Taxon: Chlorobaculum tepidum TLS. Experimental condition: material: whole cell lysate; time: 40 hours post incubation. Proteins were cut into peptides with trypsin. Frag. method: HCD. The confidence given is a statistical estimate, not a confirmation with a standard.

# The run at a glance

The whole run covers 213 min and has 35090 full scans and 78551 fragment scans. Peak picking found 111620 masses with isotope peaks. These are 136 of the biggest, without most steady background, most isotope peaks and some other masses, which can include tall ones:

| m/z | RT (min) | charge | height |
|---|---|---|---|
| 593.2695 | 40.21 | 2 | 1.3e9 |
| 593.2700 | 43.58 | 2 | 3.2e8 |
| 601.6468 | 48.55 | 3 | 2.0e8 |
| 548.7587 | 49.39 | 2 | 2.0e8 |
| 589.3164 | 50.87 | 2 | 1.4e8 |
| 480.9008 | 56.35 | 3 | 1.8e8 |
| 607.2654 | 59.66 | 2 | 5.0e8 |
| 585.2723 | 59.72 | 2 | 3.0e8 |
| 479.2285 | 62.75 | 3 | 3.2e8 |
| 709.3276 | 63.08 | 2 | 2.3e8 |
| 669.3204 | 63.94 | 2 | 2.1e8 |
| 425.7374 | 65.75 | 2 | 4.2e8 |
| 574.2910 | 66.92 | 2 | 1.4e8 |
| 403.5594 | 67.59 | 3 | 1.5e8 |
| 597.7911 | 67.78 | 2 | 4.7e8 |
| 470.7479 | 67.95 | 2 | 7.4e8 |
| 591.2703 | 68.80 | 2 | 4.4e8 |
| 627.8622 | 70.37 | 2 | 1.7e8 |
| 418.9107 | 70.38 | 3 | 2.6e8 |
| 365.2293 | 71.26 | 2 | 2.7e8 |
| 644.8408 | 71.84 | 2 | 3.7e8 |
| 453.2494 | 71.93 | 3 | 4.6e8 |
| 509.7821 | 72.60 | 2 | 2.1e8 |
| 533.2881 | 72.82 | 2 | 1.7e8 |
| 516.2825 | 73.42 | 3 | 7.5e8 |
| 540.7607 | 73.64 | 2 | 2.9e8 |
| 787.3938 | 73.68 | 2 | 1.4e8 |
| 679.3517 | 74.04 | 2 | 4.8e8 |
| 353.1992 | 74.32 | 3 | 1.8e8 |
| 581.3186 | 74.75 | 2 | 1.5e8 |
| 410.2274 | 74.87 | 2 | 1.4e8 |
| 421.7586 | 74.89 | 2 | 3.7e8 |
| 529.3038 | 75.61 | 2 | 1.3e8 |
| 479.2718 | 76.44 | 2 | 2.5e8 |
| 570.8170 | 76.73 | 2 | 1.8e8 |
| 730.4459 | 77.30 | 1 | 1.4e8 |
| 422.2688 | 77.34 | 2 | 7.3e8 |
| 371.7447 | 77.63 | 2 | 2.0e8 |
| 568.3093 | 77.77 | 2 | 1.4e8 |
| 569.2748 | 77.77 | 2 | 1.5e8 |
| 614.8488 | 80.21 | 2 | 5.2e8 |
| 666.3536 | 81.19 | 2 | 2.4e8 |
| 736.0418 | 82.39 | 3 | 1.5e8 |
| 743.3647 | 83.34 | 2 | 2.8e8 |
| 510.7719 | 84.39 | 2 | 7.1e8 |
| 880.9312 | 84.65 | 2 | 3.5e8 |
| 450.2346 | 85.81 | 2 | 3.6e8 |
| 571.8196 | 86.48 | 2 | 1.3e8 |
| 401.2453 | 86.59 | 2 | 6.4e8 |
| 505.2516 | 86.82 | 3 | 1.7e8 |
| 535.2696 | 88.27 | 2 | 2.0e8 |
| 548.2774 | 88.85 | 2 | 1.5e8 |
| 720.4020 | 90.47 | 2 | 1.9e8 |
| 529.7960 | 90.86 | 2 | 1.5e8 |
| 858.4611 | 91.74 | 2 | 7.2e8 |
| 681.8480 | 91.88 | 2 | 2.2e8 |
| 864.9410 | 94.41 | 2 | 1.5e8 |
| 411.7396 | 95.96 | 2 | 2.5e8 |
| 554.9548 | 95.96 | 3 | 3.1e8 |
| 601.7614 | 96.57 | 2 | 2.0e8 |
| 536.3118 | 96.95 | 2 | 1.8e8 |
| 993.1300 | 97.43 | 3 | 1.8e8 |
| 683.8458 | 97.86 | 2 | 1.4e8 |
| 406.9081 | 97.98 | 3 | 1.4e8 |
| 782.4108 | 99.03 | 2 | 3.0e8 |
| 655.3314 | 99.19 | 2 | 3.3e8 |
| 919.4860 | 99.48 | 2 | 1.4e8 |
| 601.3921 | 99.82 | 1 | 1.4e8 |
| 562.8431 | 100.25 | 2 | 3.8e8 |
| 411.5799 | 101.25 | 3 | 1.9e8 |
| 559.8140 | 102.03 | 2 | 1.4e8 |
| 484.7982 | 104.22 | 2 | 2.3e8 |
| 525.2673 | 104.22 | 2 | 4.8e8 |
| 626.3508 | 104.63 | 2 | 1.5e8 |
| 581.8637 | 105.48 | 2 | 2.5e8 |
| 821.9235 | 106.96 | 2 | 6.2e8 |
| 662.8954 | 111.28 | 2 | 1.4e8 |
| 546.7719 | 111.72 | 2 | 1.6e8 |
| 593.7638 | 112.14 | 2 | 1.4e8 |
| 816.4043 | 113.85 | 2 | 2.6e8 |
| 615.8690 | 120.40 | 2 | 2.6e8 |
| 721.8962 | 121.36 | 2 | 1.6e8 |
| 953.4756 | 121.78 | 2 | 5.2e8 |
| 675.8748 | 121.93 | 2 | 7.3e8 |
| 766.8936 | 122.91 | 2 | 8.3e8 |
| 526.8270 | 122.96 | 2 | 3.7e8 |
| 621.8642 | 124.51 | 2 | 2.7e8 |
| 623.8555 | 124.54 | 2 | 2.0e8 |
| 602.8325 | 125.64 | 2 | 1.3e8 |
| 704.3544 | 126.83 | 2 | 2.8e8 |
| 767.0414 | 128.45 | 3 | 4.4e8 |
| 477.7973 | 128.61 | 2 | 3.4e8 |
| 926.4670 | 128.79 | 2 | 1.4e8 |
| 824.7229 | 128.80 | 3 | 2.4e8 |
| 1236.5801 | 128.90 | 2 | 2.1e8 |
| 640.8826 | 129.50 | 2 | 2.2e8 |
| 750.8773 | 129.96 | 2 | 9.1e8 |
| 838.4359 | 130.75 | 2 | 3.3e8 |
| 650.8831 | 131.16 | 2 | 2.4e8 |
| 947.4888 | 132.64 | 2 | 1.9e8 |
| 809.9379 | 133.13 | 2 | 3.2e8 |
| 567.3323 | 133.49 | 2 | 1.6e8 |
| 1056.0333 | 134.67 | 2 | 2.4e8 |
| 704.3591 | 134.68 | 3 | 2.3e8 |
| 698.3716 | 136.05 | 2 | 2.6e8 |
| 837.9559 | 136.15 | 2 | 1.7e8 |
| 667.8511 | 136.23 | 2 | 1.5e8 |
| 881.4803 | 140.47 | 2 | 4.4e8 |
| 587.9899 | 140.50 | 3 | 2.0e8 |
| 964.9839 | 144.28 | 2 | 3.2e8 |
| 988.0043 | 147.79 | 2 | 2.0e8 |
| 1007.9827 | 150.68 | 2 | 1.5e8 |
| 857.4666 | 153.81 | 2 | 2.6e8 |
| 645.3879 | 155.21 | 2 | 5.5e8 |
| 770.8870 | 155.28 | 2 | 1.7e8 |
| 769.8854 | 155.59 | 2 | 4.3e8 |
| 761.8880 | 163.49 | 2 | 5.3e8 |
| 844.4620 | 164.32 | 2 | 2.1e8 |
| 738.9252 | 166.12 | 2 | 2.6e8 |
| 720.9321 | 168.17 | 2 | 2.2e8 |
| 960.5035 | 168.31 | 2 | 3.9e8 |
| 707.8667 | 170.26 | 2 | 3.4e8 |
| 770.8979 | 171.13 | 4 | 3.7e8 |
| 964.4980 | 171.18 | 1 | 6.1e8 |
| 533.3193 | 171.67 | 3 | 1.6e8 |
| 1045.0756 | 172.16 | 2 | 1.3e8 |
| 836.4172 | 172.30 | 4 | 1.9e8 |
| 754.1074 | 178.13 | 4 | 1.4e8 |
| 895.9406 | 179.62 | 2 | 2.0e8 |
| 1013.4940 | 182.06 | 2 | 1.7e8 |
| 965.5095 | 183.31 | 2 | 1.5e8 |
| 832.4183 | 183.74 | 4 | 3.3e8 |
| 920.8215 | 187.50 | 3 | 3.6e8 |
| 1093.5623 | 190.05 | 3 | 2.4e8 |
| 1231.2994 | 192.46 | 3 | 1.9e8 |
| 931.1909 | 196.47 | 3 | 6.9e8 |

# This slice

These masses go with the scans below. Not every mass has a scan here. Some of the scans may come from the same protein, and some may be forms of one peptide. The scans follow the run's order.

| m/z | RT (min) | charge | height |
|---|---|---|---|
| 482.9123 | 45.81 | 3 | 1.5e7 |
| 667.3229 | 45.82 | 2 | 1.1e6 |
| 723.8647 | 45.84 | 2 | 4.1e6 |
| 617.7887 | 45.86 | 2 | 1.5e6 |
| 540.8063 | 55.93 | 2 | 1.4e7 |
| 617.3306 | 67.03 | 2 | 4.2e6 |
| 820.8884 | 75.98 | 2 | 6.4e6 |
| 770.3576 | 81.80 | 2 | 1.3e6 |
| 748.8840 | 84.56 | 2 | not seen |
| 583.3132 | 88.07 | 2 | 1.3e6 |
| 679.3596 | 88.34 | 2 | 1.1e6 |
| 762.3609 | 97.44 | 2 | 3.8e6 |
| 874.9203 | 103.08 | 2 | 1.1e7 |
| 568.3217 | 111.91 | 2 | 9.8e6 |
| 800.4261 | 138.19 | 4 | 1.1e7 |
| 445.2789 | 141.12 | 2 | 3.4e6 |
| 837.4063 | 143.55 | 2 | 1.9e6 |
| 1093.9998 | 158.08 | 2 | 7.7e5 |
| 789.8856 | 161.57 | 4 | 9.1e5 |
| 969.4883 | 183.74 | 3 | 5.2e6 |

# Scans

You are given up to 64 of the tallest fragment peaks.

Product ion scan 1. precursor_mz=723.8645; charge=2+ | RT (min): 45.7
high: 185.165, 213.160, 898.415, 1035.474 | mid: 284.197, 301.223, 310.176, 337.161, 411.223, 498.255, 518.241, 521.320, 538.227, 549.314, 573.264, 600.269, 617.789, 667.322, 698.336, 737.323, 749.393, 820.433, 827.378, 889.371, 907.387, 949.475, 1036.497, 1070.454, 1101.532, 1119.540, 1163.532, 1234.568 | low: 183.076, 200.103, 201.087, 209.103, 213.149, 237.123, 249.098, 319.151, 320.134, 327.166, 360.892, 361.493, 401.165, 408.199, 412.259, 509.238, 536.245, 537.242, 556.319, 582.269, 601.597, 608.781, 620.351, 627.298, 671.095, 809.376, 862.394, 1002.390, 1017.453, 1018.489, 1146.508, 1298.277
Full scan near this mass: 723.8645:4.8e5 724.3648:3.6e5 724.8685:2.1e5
Peak annotations: 1035.474 [y9]; 898.415 [y8]; 185.165 [a2]; 213.160 [b2]; 617.789 [y11++]; 518.241 [y9++]; 827.378 [y7]; 1234.568 [y11]; 310.176 [y2]; 698.336 [y6]; 949.475 [b9]; 521.320 [a5]; 573.264 [y10-H2O++]; 667.322 [y12++]; 498.255 [y4]; 284.197 [b3]; 337.161 [internal AQH]; 549.314 [b5]; 1036.497 [b10]; 820.433 [b8]; 1119.540 [b11-H2O]; 749.393 [b7]; 411.223 [y3]; 1163.532 [y10]; 209.103 [internal HA]; 201.087 [internal AE]; 620.351 [b6]; 1018.489 [b10-H2O]; 582.269 [y10++]; 627.298 [y5]; 183.076 [internal AE-H2O]; 1146.508 [y10-NH3]; 608.781 [y11-H2O++]; 509.238 [y9-H2O++]; 408.199 [internal AQHA]; 412.259 [b4]; 200.103 [internal AQ]; 401.165 [internal AEAE]
Top candidate: LVAQHAEAESTYK
Reliability: 0.99
Source protein: Protein translocase subunit SecA (secA, Q8KD18)

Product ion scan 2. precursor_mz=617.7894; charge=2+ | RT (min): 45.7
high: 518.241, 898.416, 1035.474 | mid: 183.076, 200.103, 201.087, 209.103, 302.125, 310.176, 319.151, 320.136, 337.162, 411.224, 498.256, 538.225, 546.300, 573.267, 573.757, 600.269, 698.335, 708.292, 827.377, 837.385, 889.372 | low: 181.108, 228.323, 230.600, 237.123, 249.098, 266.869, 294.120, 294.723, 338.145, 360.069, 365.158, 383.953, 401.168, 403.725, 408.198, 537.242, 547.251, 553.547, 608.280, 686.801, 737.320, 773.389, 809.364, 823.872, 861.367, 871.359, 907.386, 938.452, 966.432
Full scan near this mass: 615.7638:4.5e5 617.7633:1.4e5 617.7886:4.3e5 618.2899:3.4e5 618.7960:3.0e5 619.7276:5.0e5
Relative to scan 1, this peptide measures about 212.15 Da lighter. The two peak together, so the shorter may have broken off the longer in the ion source. Recurring here: that scan's y2, y3, y4, y6, y7, y8, y9 and y9++. Moved by the same mass: scan 1's b4 to 200.103 (b2 here), b5 to 337.162 (b3 here), b6 to 408.198 (b4 here), b7 to 537.242 (b5 here), b8 to 608.280 (b6 here).
Peak annotations: 518.241 [y9++]; 898.416 [y8]; 1035.474 [y9]; 337.162 [b3]; 827.377 [y7]; 310.176 [y2]; 698.335 [y6]; 319.151 [b3-H2O]; 200.103 [b2]; 209.103 [internal HA]; 498.256 [y4]; 573.757 [y10-NH3++]; 183.076 [b2-NH3]; 411.224 [y3]; 573.267 [y10-H2O++]; 320.136 [b3-NH3]; 201.087 [internal AE]; 907.386 [b9-H2O]; 537.242 [b5]; 737.320 [b7]; 408.198 [b4]; 608.280 [b6]; 809.364 [y7-H2O]; 181.108 [internal HA-CO]; 338.145 [internal HAE]; 401.168 [internal AEAE]
Top candidate: AQHAEAESTYK
Reliability: 0.99
Source protein: Protein translocase subunit SecA (secA, Q8KD18)

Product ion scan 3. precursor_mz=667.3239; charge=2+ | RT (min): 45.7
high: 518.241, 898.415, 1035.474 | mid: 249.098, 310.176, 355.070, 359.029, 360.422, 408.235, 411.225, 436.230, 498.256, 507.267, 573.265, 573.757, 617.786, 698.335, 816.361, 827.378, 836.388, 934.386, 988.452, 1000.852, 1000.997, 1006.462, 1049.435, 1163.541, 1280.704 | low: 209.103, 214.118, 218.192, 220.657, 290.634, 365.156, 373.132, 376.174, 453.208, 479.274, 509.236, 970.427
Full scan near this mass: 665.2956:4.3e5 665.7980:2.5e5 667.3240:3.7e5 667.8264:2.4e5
Against scan 2, the neutral mass is about 99.07 Da heavier. The peaks in common include that scan's y2, y3, y4, y6, y7, y8, y9 and y9++. Shifted by that mass: scan 2's b3 to 436.230 (b4 here), b4 to 507.267 (b5 here), b7 to 836.388 (b8 here).
Peak annotations: 898.415 [y8]; 1035.474 [y9]; 518.241 [y9++]; 827.378 [y7]; 617.786 [y11++]; 573.265 [y10-H2O++]; 310.176 [y2]; 836.388 [b8]; 573.757 [y10-NH3++]; 507.267 [b5]; 498.256 [y4]; 408.235 [a4]; 698.335 [y6]; 436.230 [b4]; 411.225 [y3]; 1006.462 [b10-H2O]; 1163.541 [y10]; 209.103 [internal HA]; 453.208 [b9-H2O++]; 479.274 [a5]; 509.236 [y9-H2O++]
Top candidate: VAQHAEAESTYK
Reliability: 0.99
Source protein: Protein translocase subunit SecA (secA, Q8KD18)

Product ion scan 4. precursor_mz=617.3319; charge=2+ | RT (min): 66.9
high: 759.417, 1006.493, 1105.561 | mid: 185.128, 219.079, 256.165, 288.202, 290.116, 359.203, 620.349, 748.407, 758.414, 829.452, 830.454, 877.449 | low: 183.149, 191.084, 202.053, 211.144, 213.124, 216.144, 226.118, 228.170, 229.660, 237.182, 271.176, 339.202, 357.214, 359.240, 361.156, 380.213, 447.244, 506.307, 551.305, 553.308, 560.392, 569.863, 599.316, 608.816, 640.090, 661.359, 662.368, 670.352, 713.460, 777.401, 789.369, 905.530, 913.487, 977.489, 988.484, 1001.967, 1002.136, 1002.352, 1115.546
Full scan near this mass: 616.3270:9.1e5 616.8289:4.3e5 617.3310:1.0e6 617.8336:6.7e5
Peak annotations: 1006.493 [y8]; 1105.561 [y9]; 877.449 [y7]; 748.407 [y6]; 288.202 [y2]; 620.349 [y5]; 359.240 [y3]; 608.816 [prec-NH3++]; 228.170 [b2]; 988.484 [y8-H2O]; 211.144 [b2-NH3]; 271.176 [y2-NH3]; 357.214 [b3]; 506.307 [y4]; 339.202 [b3-H2O]
Top candidate: KVEEQNFAIR
Reliability: 0.99
Source protein: Protein translocase subunit SecA (secA, Q8KD18)
Looks chimeric with: IAAM(ox)APGSSAAIR, 2+, precursor 616.33. Ions: 185.128 [b2]; 256.165 [b3]; 661.359 [y7]; 758.414 [y8]; 829.452 [y9]

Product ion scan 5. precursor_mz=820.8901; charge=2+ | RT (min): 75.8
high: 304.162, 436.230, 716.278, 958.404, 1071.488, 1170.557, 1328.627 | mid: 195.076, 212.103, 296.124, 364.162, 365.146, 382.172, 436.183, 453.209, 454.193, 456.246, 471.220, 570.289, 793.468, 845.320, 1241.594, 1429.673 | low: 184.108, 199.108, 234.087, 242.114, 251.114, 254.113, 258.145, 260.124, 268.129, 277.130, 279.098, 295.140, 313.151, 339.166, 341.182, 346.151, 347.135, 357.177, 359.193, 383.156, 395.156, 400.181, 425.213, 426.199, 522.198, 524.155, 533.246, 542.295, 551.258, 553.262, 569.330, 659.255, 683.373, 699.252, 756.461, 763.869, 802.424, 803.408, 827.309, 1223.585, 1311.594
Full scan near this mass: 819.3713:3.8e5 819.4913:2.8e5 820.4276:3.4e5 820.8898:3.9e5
Peak annotations: no ion series assigned
Top candidate: unknown

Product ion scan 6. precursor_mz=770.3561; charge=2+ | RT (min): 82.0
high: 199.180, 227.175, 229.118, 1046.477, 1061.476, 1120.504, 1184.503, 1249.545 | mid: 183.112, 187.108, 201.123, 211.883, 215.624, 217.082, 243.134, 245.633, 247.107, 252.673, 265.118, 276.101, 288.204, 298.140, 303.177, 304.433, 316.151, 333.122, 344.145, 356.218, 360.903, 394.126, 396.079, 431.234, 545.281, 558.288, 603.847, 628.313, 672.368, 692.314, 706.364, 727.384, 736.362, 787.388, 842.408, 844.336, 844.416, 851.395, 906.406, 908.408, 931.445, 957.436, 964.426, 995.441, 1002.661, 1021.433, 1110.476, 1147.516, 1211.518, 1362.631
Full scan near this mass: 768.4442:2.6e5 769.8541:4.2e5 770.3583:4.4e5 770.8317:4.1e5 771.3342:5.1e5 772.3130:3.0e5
Peak annotations: 199.180 [a2]; 227.175 [b2]; 1120.504 [y9-CH4SO]; 1249.545 [y10-CH4SO]; 1184.503 [y9]; 931.445 [b8-CH4SO]; 957.436 [y8-CH4SO]; 842.408 [y7-CH4SO]; 1021.433 [y8]; 727.384 [y6-CH4SO]; 692.314 [y5]; 995.441 [b8]; 356.218 [b3]; 545.281 [y4]; 906.406 [y7]; 1362.631 [y11-CH4SO]; 628.313 [y5-CH4SO]; 431.234 [y3]; 303.177 [y2]; 394.126 [internal YDD]
Top candidate: LLEYDDVM(ox)NQQR
Reliability: 0.99
Source protein: Protein translocase subunit SecA (secA, Q8KD18)
Looks chimeric with: LDVTDSGDATM(ox)ELR, 2+, precursor 769.85. Ions: 229.118 [b2]; 288.204 [y2]; 736.362 [y6]; 851.395 [y7]; 908.408 [y8]; 1110.476 [y10]; 1211.518 [y11]

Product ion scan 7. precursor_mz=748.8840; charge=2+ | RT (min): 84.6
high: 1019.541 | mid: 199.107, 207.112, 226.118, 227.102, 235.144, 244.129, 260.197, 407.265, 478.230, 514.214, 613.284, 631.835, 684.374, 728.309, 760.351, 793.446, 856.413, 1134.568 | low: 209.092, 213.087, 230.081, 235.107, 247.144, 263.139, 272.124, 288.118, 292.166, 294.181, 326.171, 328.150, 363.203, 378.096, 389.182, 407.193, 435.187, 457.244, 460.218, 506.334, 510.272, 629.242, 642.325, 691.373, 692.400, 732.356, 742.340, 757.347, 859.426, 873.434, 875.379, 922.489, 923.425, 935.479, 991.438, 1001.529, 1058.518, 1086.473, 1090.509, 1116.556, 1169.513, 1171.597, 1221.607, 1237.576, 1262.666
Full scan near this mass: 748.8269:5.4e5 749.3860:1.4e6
Peak annotations: 292.166 [y2-H2O]; 213.087 [b2]; 1116.556 [b9]; 326.171 [b3]; 1171.597 [y9]; 1058.518 [y8]; 363.203 [y3-H2O]; 691.373 [y11++]
Top candidate: DPLLEYKQEAYK
Reliability: 0.90
Source protein: Protein translocase subunit SecA (secA, Q8KD18)

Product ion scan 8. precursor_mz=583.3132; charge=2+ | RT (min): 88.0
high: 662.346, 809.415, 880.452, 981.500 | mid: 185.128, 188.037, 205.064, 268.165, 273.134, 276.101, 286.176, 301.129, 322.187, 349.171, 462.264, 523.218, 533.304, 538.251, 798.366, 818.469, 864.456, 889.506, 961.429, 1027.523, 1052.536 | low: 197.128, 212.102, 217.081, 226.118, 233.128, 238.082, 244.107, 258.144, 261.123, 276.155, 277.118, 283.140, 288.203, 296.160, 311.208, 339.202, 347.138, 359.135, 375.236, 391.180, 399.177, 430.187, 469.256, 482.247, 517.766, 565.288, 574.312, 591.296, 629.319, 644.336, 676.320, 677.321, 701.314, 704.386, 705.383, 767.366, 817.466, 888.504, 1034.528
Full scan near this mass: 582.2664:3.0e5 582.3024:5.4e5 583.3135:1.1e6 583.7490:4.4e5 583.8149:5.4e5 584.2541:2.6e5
Peak annotations: 809.415 [y7]; 981.500 [y9]; 880.452 [y8]; 662.346 [y6]; 533.304 [y5]; 185.128 [b2]; 1052.536 [y10]; 462.264 [y4]; 268.165 [b3-H2O]; 286.176 [b3]; 517.766 [y10-H2O++]; 339.202 [b4-H2O]; 482.247 [y9-H2O++]; 277.118 [internal FE]; 1034.528 [y10-H2O]; 644.336 [y6-H2O]; 288.203 [y2]; 574.312 [prec-H2O++]; 375.236 [y3]
Top candidate: IATAFEASSIR
Reliability: 0.99
Source protein: O-succinylbenzoic acid--CoA ligase (menE, Q8KBE0)
Looks chimeric with: M(ox)QALIEISDK, 2+, precursor 582.30. Ions: 276.101 [b2]; 347.138 [b3]; 349.171 [y3]; 591.296 [y5]; 704.386 [y6]; 817.466 [y7]; 888.504 [y8]

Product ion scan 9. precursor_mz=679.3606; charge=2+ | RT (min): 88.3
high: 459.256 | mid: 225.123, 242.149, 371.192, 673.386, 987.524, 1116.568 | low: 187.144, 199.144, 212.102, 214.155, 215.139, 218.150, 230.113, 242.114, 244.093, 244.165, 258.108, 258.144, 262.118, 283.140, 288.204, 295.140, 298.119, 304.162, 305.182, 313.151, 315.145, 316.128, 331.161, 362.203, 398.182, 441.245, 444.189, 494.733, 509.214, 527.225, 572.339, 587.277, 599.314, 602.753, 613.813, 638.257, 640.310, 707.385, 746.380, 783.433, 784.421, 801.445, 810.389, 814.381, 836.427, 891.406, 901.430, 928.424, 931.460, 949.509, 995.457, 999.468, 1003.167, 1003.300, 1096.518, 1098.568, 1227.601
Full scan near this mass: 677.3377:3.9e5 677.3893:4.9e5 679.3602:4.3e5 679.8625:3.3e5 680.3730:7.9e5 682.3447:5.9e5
Peak annotations: 459.256 [y5]; 242.149 [b2]; 987.524 [y9]; 1116.568 [y10]; 371.192 [b3]; 225.123 [b2-NH3]; 673.386 [y7]; 441.245 [y5-H2O]; 784.421 [y8-NH3]; 572.339 [y6]; 313.151 [internal PGSA]; 258.108 [internal QE]; 801.445 [y8]; 187.144 [internal TI-CO]; 212.102 [internal QT-H2O]; 315.145 [internal WQ]; 613.813 [y11-H2O++]; 298.119 [internal EW-H2O]; 316.128 [internal EW]; 362.203 [y4]; 230.113 [internal QT]; 305.182 [y3]; 242.114 [internal PGS]; 783.433 [y8-H2O]; 444.189 [internal QEW]; 215.139 [internal TI]; 218.150 [y2]; 214.155 [a2]; 1227.601 [y11-NH3]
Top candidate: IQEWQTIPGSAK
Reliability: 0.99
Source protein: O-succinylbenzoic acid--CoA ligase (menE, Q8KBE0)

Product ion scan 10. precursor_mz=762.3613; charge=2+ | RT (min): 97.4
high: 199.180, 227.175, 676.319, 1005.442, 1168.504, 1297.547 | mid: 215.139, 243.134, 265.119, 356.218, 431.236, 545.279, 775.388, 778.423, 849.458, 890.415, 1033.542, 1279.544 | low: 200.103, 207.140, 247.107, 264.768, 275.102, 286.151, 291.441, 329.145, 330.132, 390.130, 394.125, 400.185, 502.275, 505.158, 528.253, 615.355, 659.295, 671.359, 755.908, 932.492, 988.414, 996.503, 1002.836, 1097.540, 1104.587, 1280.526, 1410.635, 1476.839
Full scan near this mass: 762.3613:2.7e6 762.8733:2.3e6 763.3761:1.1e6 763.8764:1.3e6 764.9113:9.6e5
Against scan 6, the neutral mass is about 15.99 Da lighter. Shared peaks include that scan's b2, b3, y3 and y4. Moved by the same mass: scan 6's y5 to 676.319, y7 to 890.415, y8 to 1005.442, y9 to 1168.504.
Peak annotations: 199.180 [a2]; 1168.504 [y9]; 1297.547 [y10]; 1005.442 [y8]; 676.319 [y5]; 227.175 [b2]; 890.415 [y7]; 775.388 [y6]; 545.279 [y4]; 1279.544 [y10-H2O]; 356.218 [b3]; 431.236 [y3]; 1280.526 [y10-NH3]; 528.253 [y4-NH3]; 1410.635 [y11]; 659.295 [y5-NH3]; 394.125 [internal YDD]; 330.132 [internal DDV]; 286.151 [y2-NH3]; 988.414 [y8-NH3]
Top candidate: LLEYDDVMNQQR
Reliability: 0.99
Source protein: Protein translocase subunit SecA (secA, Q8KD18)
Looks chimeric with: LENATM(ox)AYLGQAAR, 2+, precursor 762.87. Ions: 243.134 [b2]; 502.275 [y5]; 615.355 [y6]; 778.423 [y7]; 849.458 [y8]; 1097.540 [y10]

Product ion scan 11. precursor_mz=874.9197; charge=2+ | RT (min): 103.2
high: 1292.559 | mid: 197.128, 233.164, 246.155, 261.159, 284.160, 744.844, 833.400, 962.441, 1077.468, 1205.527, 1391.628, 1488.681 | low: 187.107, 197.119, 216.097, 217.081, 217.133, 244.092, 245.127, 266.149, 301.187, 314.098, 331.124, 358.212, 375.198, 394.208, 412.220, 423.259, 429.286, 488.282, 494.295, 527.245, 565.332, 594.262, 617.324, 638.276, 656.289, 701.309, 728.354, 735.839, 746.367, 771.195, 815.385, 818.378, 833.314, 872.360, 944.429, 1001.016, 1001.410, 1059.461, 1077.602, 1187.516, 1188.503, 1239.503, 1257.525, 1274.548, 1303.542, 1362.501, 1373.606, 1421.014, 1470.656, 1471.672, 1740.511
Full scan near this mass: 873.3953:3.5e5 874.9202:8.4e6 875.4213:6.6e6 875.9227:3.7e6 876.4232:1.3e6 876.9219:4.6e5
Peak annotations: 1292.559 [y11]; 1077.468 [y9]; 1488.681 [y13]; 962.441 [y8]; 833.400 [y7]; 197.128 [internal PV]; 1391.628 [y12]; 246.155 [y2]; 233.164 [a2]; 744.844 [y13++]; 1205.527 [y10]; 284.160 [internal PVS]; 261.159 [b2]; 617.324 [y5]; 488.282 [y4]; 1188.503 [y10-NH3]; 375.198 [y3]; 1274.548 [y11-H2O]; 746.367 [y6]; 216.097 [internal SQ]; 944.429 [y8-H2O]; 1187.516 [y10-H2O]; 527.245 [internal PVSQD]; 735.839 [y13-H2O++]; 266.149 [internal PVS-H2O]; 358.212 [b3]; 331.124 [internal SQD]; 245.127 [internal FP]; 412.220 [internal PVSQ]; 818.378 [y14++]; 728.354 [y6-H2O]; 1059.461 [y9-H2O]; 1471.672 [y13-H2O isotope]; 1470.656 [y13-H2O]; 638.276 [y11-NH3++]; 656.289 [internal PVSQDE]; 1373.606 [y12-H2O]; 594.262 [y10-H2O++]; 815.385 [y7-H2O]; 217.133 [internal FP-CO]; 217.081 [internal ES]; 244.092 [internal QD]; 187.107 [internal VS]
Top candidate: LFPVSQDESEEIEAR
Reliability: 0.99
Source protein: Protein translocase subunit SecA (secA, Q8KD18)

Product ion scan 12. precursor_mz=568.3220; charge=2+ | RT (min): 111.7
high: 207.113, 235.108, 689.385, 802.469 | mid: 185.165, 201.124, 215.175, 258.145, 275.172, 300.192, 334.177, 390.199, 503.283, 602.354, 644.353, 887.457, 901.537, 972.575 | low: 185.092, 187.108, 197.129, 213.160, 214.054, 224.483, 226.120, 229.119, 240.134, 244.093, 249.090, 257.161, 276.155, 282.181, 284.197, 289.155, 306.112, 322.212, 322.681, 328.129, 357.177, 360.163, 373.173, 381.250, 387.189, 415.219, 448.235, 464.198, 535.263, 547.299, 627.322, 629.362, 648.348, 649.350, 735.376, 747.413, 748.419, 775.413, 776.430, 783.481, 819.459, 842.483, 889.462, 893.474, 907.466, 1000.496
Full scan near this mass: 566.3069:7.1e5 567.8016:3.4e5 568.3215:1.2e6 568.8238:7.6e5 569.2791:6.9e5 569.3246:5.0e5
Peak annotations: 235.108 [b2]; 207.113 [a2]; 802.469 [y7]; 689.385 [y6]; 901.537 [y8]; 275.172 [y2]; 503.283 [y4]; 258.145 [y2-NH3]; 334.177 [b3]; 390.199 [y3]; 972.575 [y9]; 602.354 [y5]; 300.192 [internal VLS]; 185.165 [internal VL-CO]; 201.124 [internal LS]; 257.161 [y2-H2O]; 282.181 [internal VLS-H2O]; 213.160 [internal VL]; 187.108 [internal SV]; 415.219 [internal SVID]; 373.173 [y3-NH3]; 357.177 [internal IDQ]; 229.119 [internal ID]; 244.093 [internal DQ]; 284.197 [internal AVL]
Top candidate: YAVLSVIDQK
Reliability: 0.99
Source protein: Protein translocase subunit SecA (secA, Q8KD18)

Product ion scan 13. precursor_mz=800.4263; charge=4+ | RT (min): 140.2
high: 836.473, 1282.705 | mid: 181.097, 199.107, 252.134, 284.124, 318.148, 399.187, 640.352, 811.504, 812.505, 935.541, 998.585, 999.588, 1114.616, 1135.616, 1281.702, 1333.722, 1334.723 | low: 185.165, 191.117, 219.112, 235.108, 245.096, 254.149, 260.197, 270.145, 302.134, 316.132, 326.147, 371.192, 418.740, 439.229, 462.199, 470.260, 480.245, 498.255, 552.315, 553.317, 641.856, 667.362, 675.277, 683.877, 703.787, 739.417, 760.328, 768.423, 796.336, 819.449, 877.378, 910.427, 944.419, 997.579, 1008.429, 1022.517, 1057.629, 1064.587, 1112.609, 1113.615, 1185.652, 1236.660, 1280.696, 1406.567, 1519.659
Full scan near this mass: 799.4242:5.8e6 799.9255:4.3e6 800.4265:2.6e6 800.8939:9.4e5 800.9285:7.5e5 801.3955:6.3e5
Peak annotations: no ion series assigned
Top candidate: unknown

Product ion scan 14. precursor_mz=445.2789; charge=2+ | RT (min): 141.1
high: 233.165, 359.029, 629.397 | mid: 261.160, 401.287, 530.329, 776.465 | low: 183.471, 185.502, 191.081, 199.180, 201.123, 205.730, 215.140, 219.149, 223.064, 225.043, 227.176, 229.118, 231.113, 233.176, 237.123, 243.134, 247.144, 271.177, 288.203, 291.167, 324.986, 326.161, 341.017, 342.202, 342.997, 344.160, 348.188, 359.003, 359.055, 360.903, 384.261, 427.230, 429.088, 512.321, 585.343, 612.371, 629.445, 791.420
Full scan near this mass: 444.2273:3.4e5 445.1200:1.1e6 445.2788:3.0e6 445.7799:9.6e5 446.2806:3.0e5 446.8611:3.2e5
Peak annotations: 629.397 [y5]; 233.165 [a2]; 530.329 [y4]; 776.465 [y6]; 401.287 [y3]; 261.160 [b2]; 229.118 [internal VE]; 271.177 [y2-NH3]; 342.202 [internal VEL]; 219.149 [internal FV-CO]; 288.203 [y2]; 384.261 [y3-NH3]; 201.123 [internal VE-CO]; 247.144 [internal FV]; 512.321 [y4-H2O]; 243.134 [internal EL]; 612.371 [y5-NH3]; 199.180 [internal LL-CO]; 227.176 [internal LL]; 215.140 [internal EL-CO]
Top candidate: LFVELLR
Reliability: 0.99
Source protein: Protein translocase subunit SecA (secA, Q8KD18)

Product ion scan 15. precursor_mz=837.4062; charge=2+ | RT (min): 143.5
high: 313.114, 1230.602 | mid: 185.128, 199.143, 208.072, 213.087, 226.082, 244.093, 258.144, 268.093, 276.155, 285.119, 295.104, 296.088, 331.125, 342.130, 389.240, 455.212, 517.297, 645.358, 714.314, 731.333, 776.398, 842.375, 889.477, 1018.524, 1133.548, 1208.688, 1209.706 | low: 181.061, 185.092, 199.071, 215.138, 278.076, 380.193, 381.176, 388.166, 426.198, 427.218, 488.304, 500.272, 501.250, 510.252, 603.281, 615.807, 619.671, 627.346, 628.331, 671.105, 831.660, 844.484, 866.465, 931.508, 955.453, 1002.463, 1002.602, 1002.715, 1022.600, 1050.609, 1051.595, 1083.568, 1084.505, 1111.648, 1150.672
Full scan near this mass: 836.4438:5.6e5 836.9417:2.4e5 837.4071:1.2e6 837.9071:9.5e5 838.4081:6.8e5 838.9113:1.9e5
Peak annotations: 1230.602 [y10]; 313.114 [b3-H2O]; 331.125 [b3]; 342.130 [internal PDE]; 226.082 [b2-H2O]; 776.398 [y6]; 244.093 [b2]; 389.240 [y3]; 455.212 [internal LPDE]; 258.144 [y2-H2O]; 276.155 [y2]; 714.314 [internal PDEIMQ]; 1018.524 [y8]; 889.477 [y7]; 213.087 [internal PD]; 517.297 [y4]; 645.358 [y5]; 1133.548 [y9]; 501.250 [y8-NH3++]; 628.331 [y5-NH3]; 426.198 [b4-H2O]; 185.092 [internal PD-CO]; 388.166 [internal MQQ]; 500.272 [y4-NH3]; 615.807 [y10++]; 627.346 [y5-H2O]
Top candidate: ENSLPDEIMQQIEK
Reliability: 0.99
Source protein: Protein translocase subunit SecA (secA, Q8KD18)

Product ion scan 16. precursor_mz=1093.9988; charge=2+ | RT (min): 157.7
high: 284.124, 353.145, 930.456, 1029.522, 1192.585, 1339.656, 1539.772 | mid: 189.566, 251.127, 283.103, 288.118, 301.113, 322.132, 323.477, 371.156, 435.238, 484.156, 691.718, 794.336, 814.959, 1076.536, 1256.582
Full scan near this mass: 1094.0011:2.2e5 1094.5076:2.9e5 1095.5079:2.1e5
Peak annotations: 1192.585 [y10-CH4SO]; 1339.656 [y11-CH4SO]; 1539.772 [y13-CH4SO]; 930.456 [y8-CH4SO]; 1029.522 [y9-CH4SO]; 435.238 [y3]; 283.103 [b3-H2O]; 1256.582 [y10]; 794.336 [y6]; 301.113 [b3]
Top candidate: QGDPGESIFYVSLEDDLM(ox)R
Reliability: 0.60
Source protein: Protein translocase subunit SecA (secA, Q8KD18), if the peptide is right

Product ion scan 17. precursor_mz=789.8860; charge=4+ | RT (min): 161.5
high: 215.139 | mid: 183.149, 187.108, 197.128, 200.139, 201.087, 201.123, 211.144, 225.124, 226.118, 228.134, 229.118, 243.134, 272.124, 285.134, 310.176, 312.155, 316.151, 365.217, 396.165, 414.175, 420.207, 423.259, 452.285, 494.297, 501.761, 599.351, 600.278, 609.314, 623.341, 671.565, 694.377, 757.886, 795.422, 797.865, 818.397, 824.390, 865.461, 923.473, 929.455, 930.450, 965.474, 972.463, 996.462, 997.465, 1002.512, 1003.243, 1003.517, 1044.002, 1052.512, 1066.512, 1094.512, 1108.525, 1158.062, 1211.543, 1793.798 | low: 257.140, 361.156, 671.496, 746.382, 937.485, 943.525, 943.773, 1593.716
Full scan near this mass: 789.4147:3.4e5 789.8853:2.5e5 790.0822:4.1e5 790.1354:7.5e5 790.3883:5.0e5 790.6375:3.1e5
Peak annotations: 215.139 [a2]; 310.176 [y2]; 1108.525 [y19++]; 694.377 [y6]; 494.297 [y4]; 1052.512 [y9]; 414.175 [internal EFH]; 1158.062 [y20++]; 243.134 [b2]; 1044.002 [y18++]; 795.422 [y7]; 396.165 [internal EFH-H2O]; 312.155 [b3-H2O]; 316.151 [internal SVE]; 929.455 [y15++]; 423.259 [y3]; 923.473 [y8]; 272.124 [internal AEA]; 824.390 [b7-H2O]; 225.124 [b2-H2O]; 623.341 [y5]
Top candidate: ELSVEFHVEASAFEREPFEQTAEALYK
Reliability: 0.99
Source protein: Protein translocase subunit SecA (secA, Q8KD18)
Looks chimeric with: GAPLIGASAGYTVVLGINEYTGDK, 3+, precursor 789.41. Ions: 226.118 [b3]; 420.207 [y4]; 452.285 [b5]; 996.462 [y9]

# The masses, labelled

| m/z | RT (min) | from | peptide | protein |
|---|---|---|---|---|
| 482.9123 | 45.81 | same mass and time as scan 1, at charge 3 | LVAQHAEAESTYK | secA |
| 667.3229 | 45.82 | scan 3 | VAQHAEAESTYK | secA |
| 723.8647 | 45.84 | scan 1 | LVAQHAEAESTYK | secA |
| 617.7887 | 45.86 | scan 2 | AQHAEAESTYK | secA |
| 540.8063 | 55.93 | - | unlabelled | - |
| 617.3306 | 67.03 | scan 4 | KVEEQNFAIR | secA |
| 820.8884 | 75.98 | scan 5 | unlabelled | - |
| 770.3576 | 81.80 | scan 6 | LLEYDDVM(ox)NQQR | secA |
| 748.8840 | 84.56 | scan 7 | DPLLEYKQEAYK | secA |
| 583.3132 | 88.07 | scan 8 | IATAFEASSIR | menE |
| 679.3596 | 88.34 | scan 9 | IQEWQTIPGSAK | menE |
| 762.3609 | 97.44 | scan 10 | LLEYDDVMNQQR | secA |
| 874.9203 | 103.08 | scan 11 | LFPVSQDESEEIEAR | secA |
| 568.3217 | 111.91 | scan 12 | YAVLSVIDQK | secA |
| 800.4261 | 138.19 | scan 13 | unlabelled | - |
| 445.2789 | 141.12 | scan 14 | LFVELLR | secA |
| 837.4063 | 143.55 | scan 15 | ENSLPDEIMQQIEK | secA |
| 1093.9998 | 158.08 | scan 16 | QGDPGESIFYVSLEDDLM(ox)R (uncertain) | secA, if the peptide is right |
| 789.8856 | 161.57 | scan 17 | ELSVEFHVEASAFEREPFEQTAEALYK | secA |
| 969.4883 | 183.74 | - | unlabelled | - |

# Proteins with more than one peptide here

- Scans 1, 2, 3, 4, 6, 7, 10, 11, 12, 14, 15 and 17: 11 peptides of Protein translocase subunit SecA (secA, Q8KD18). These scans cover residues 754-763, 766-777, 828-854, 864-887, 911-929, 942-956 and 967-979 of its 1031 residues. Scan 16 may belong here too.
- Scans 8 and 9: 2 peptides of O-succinylbenzoic acid--CoA ligase (menE, Q8KBE0). These scans cover residues 36-46 and 435-446 of its 458 residues.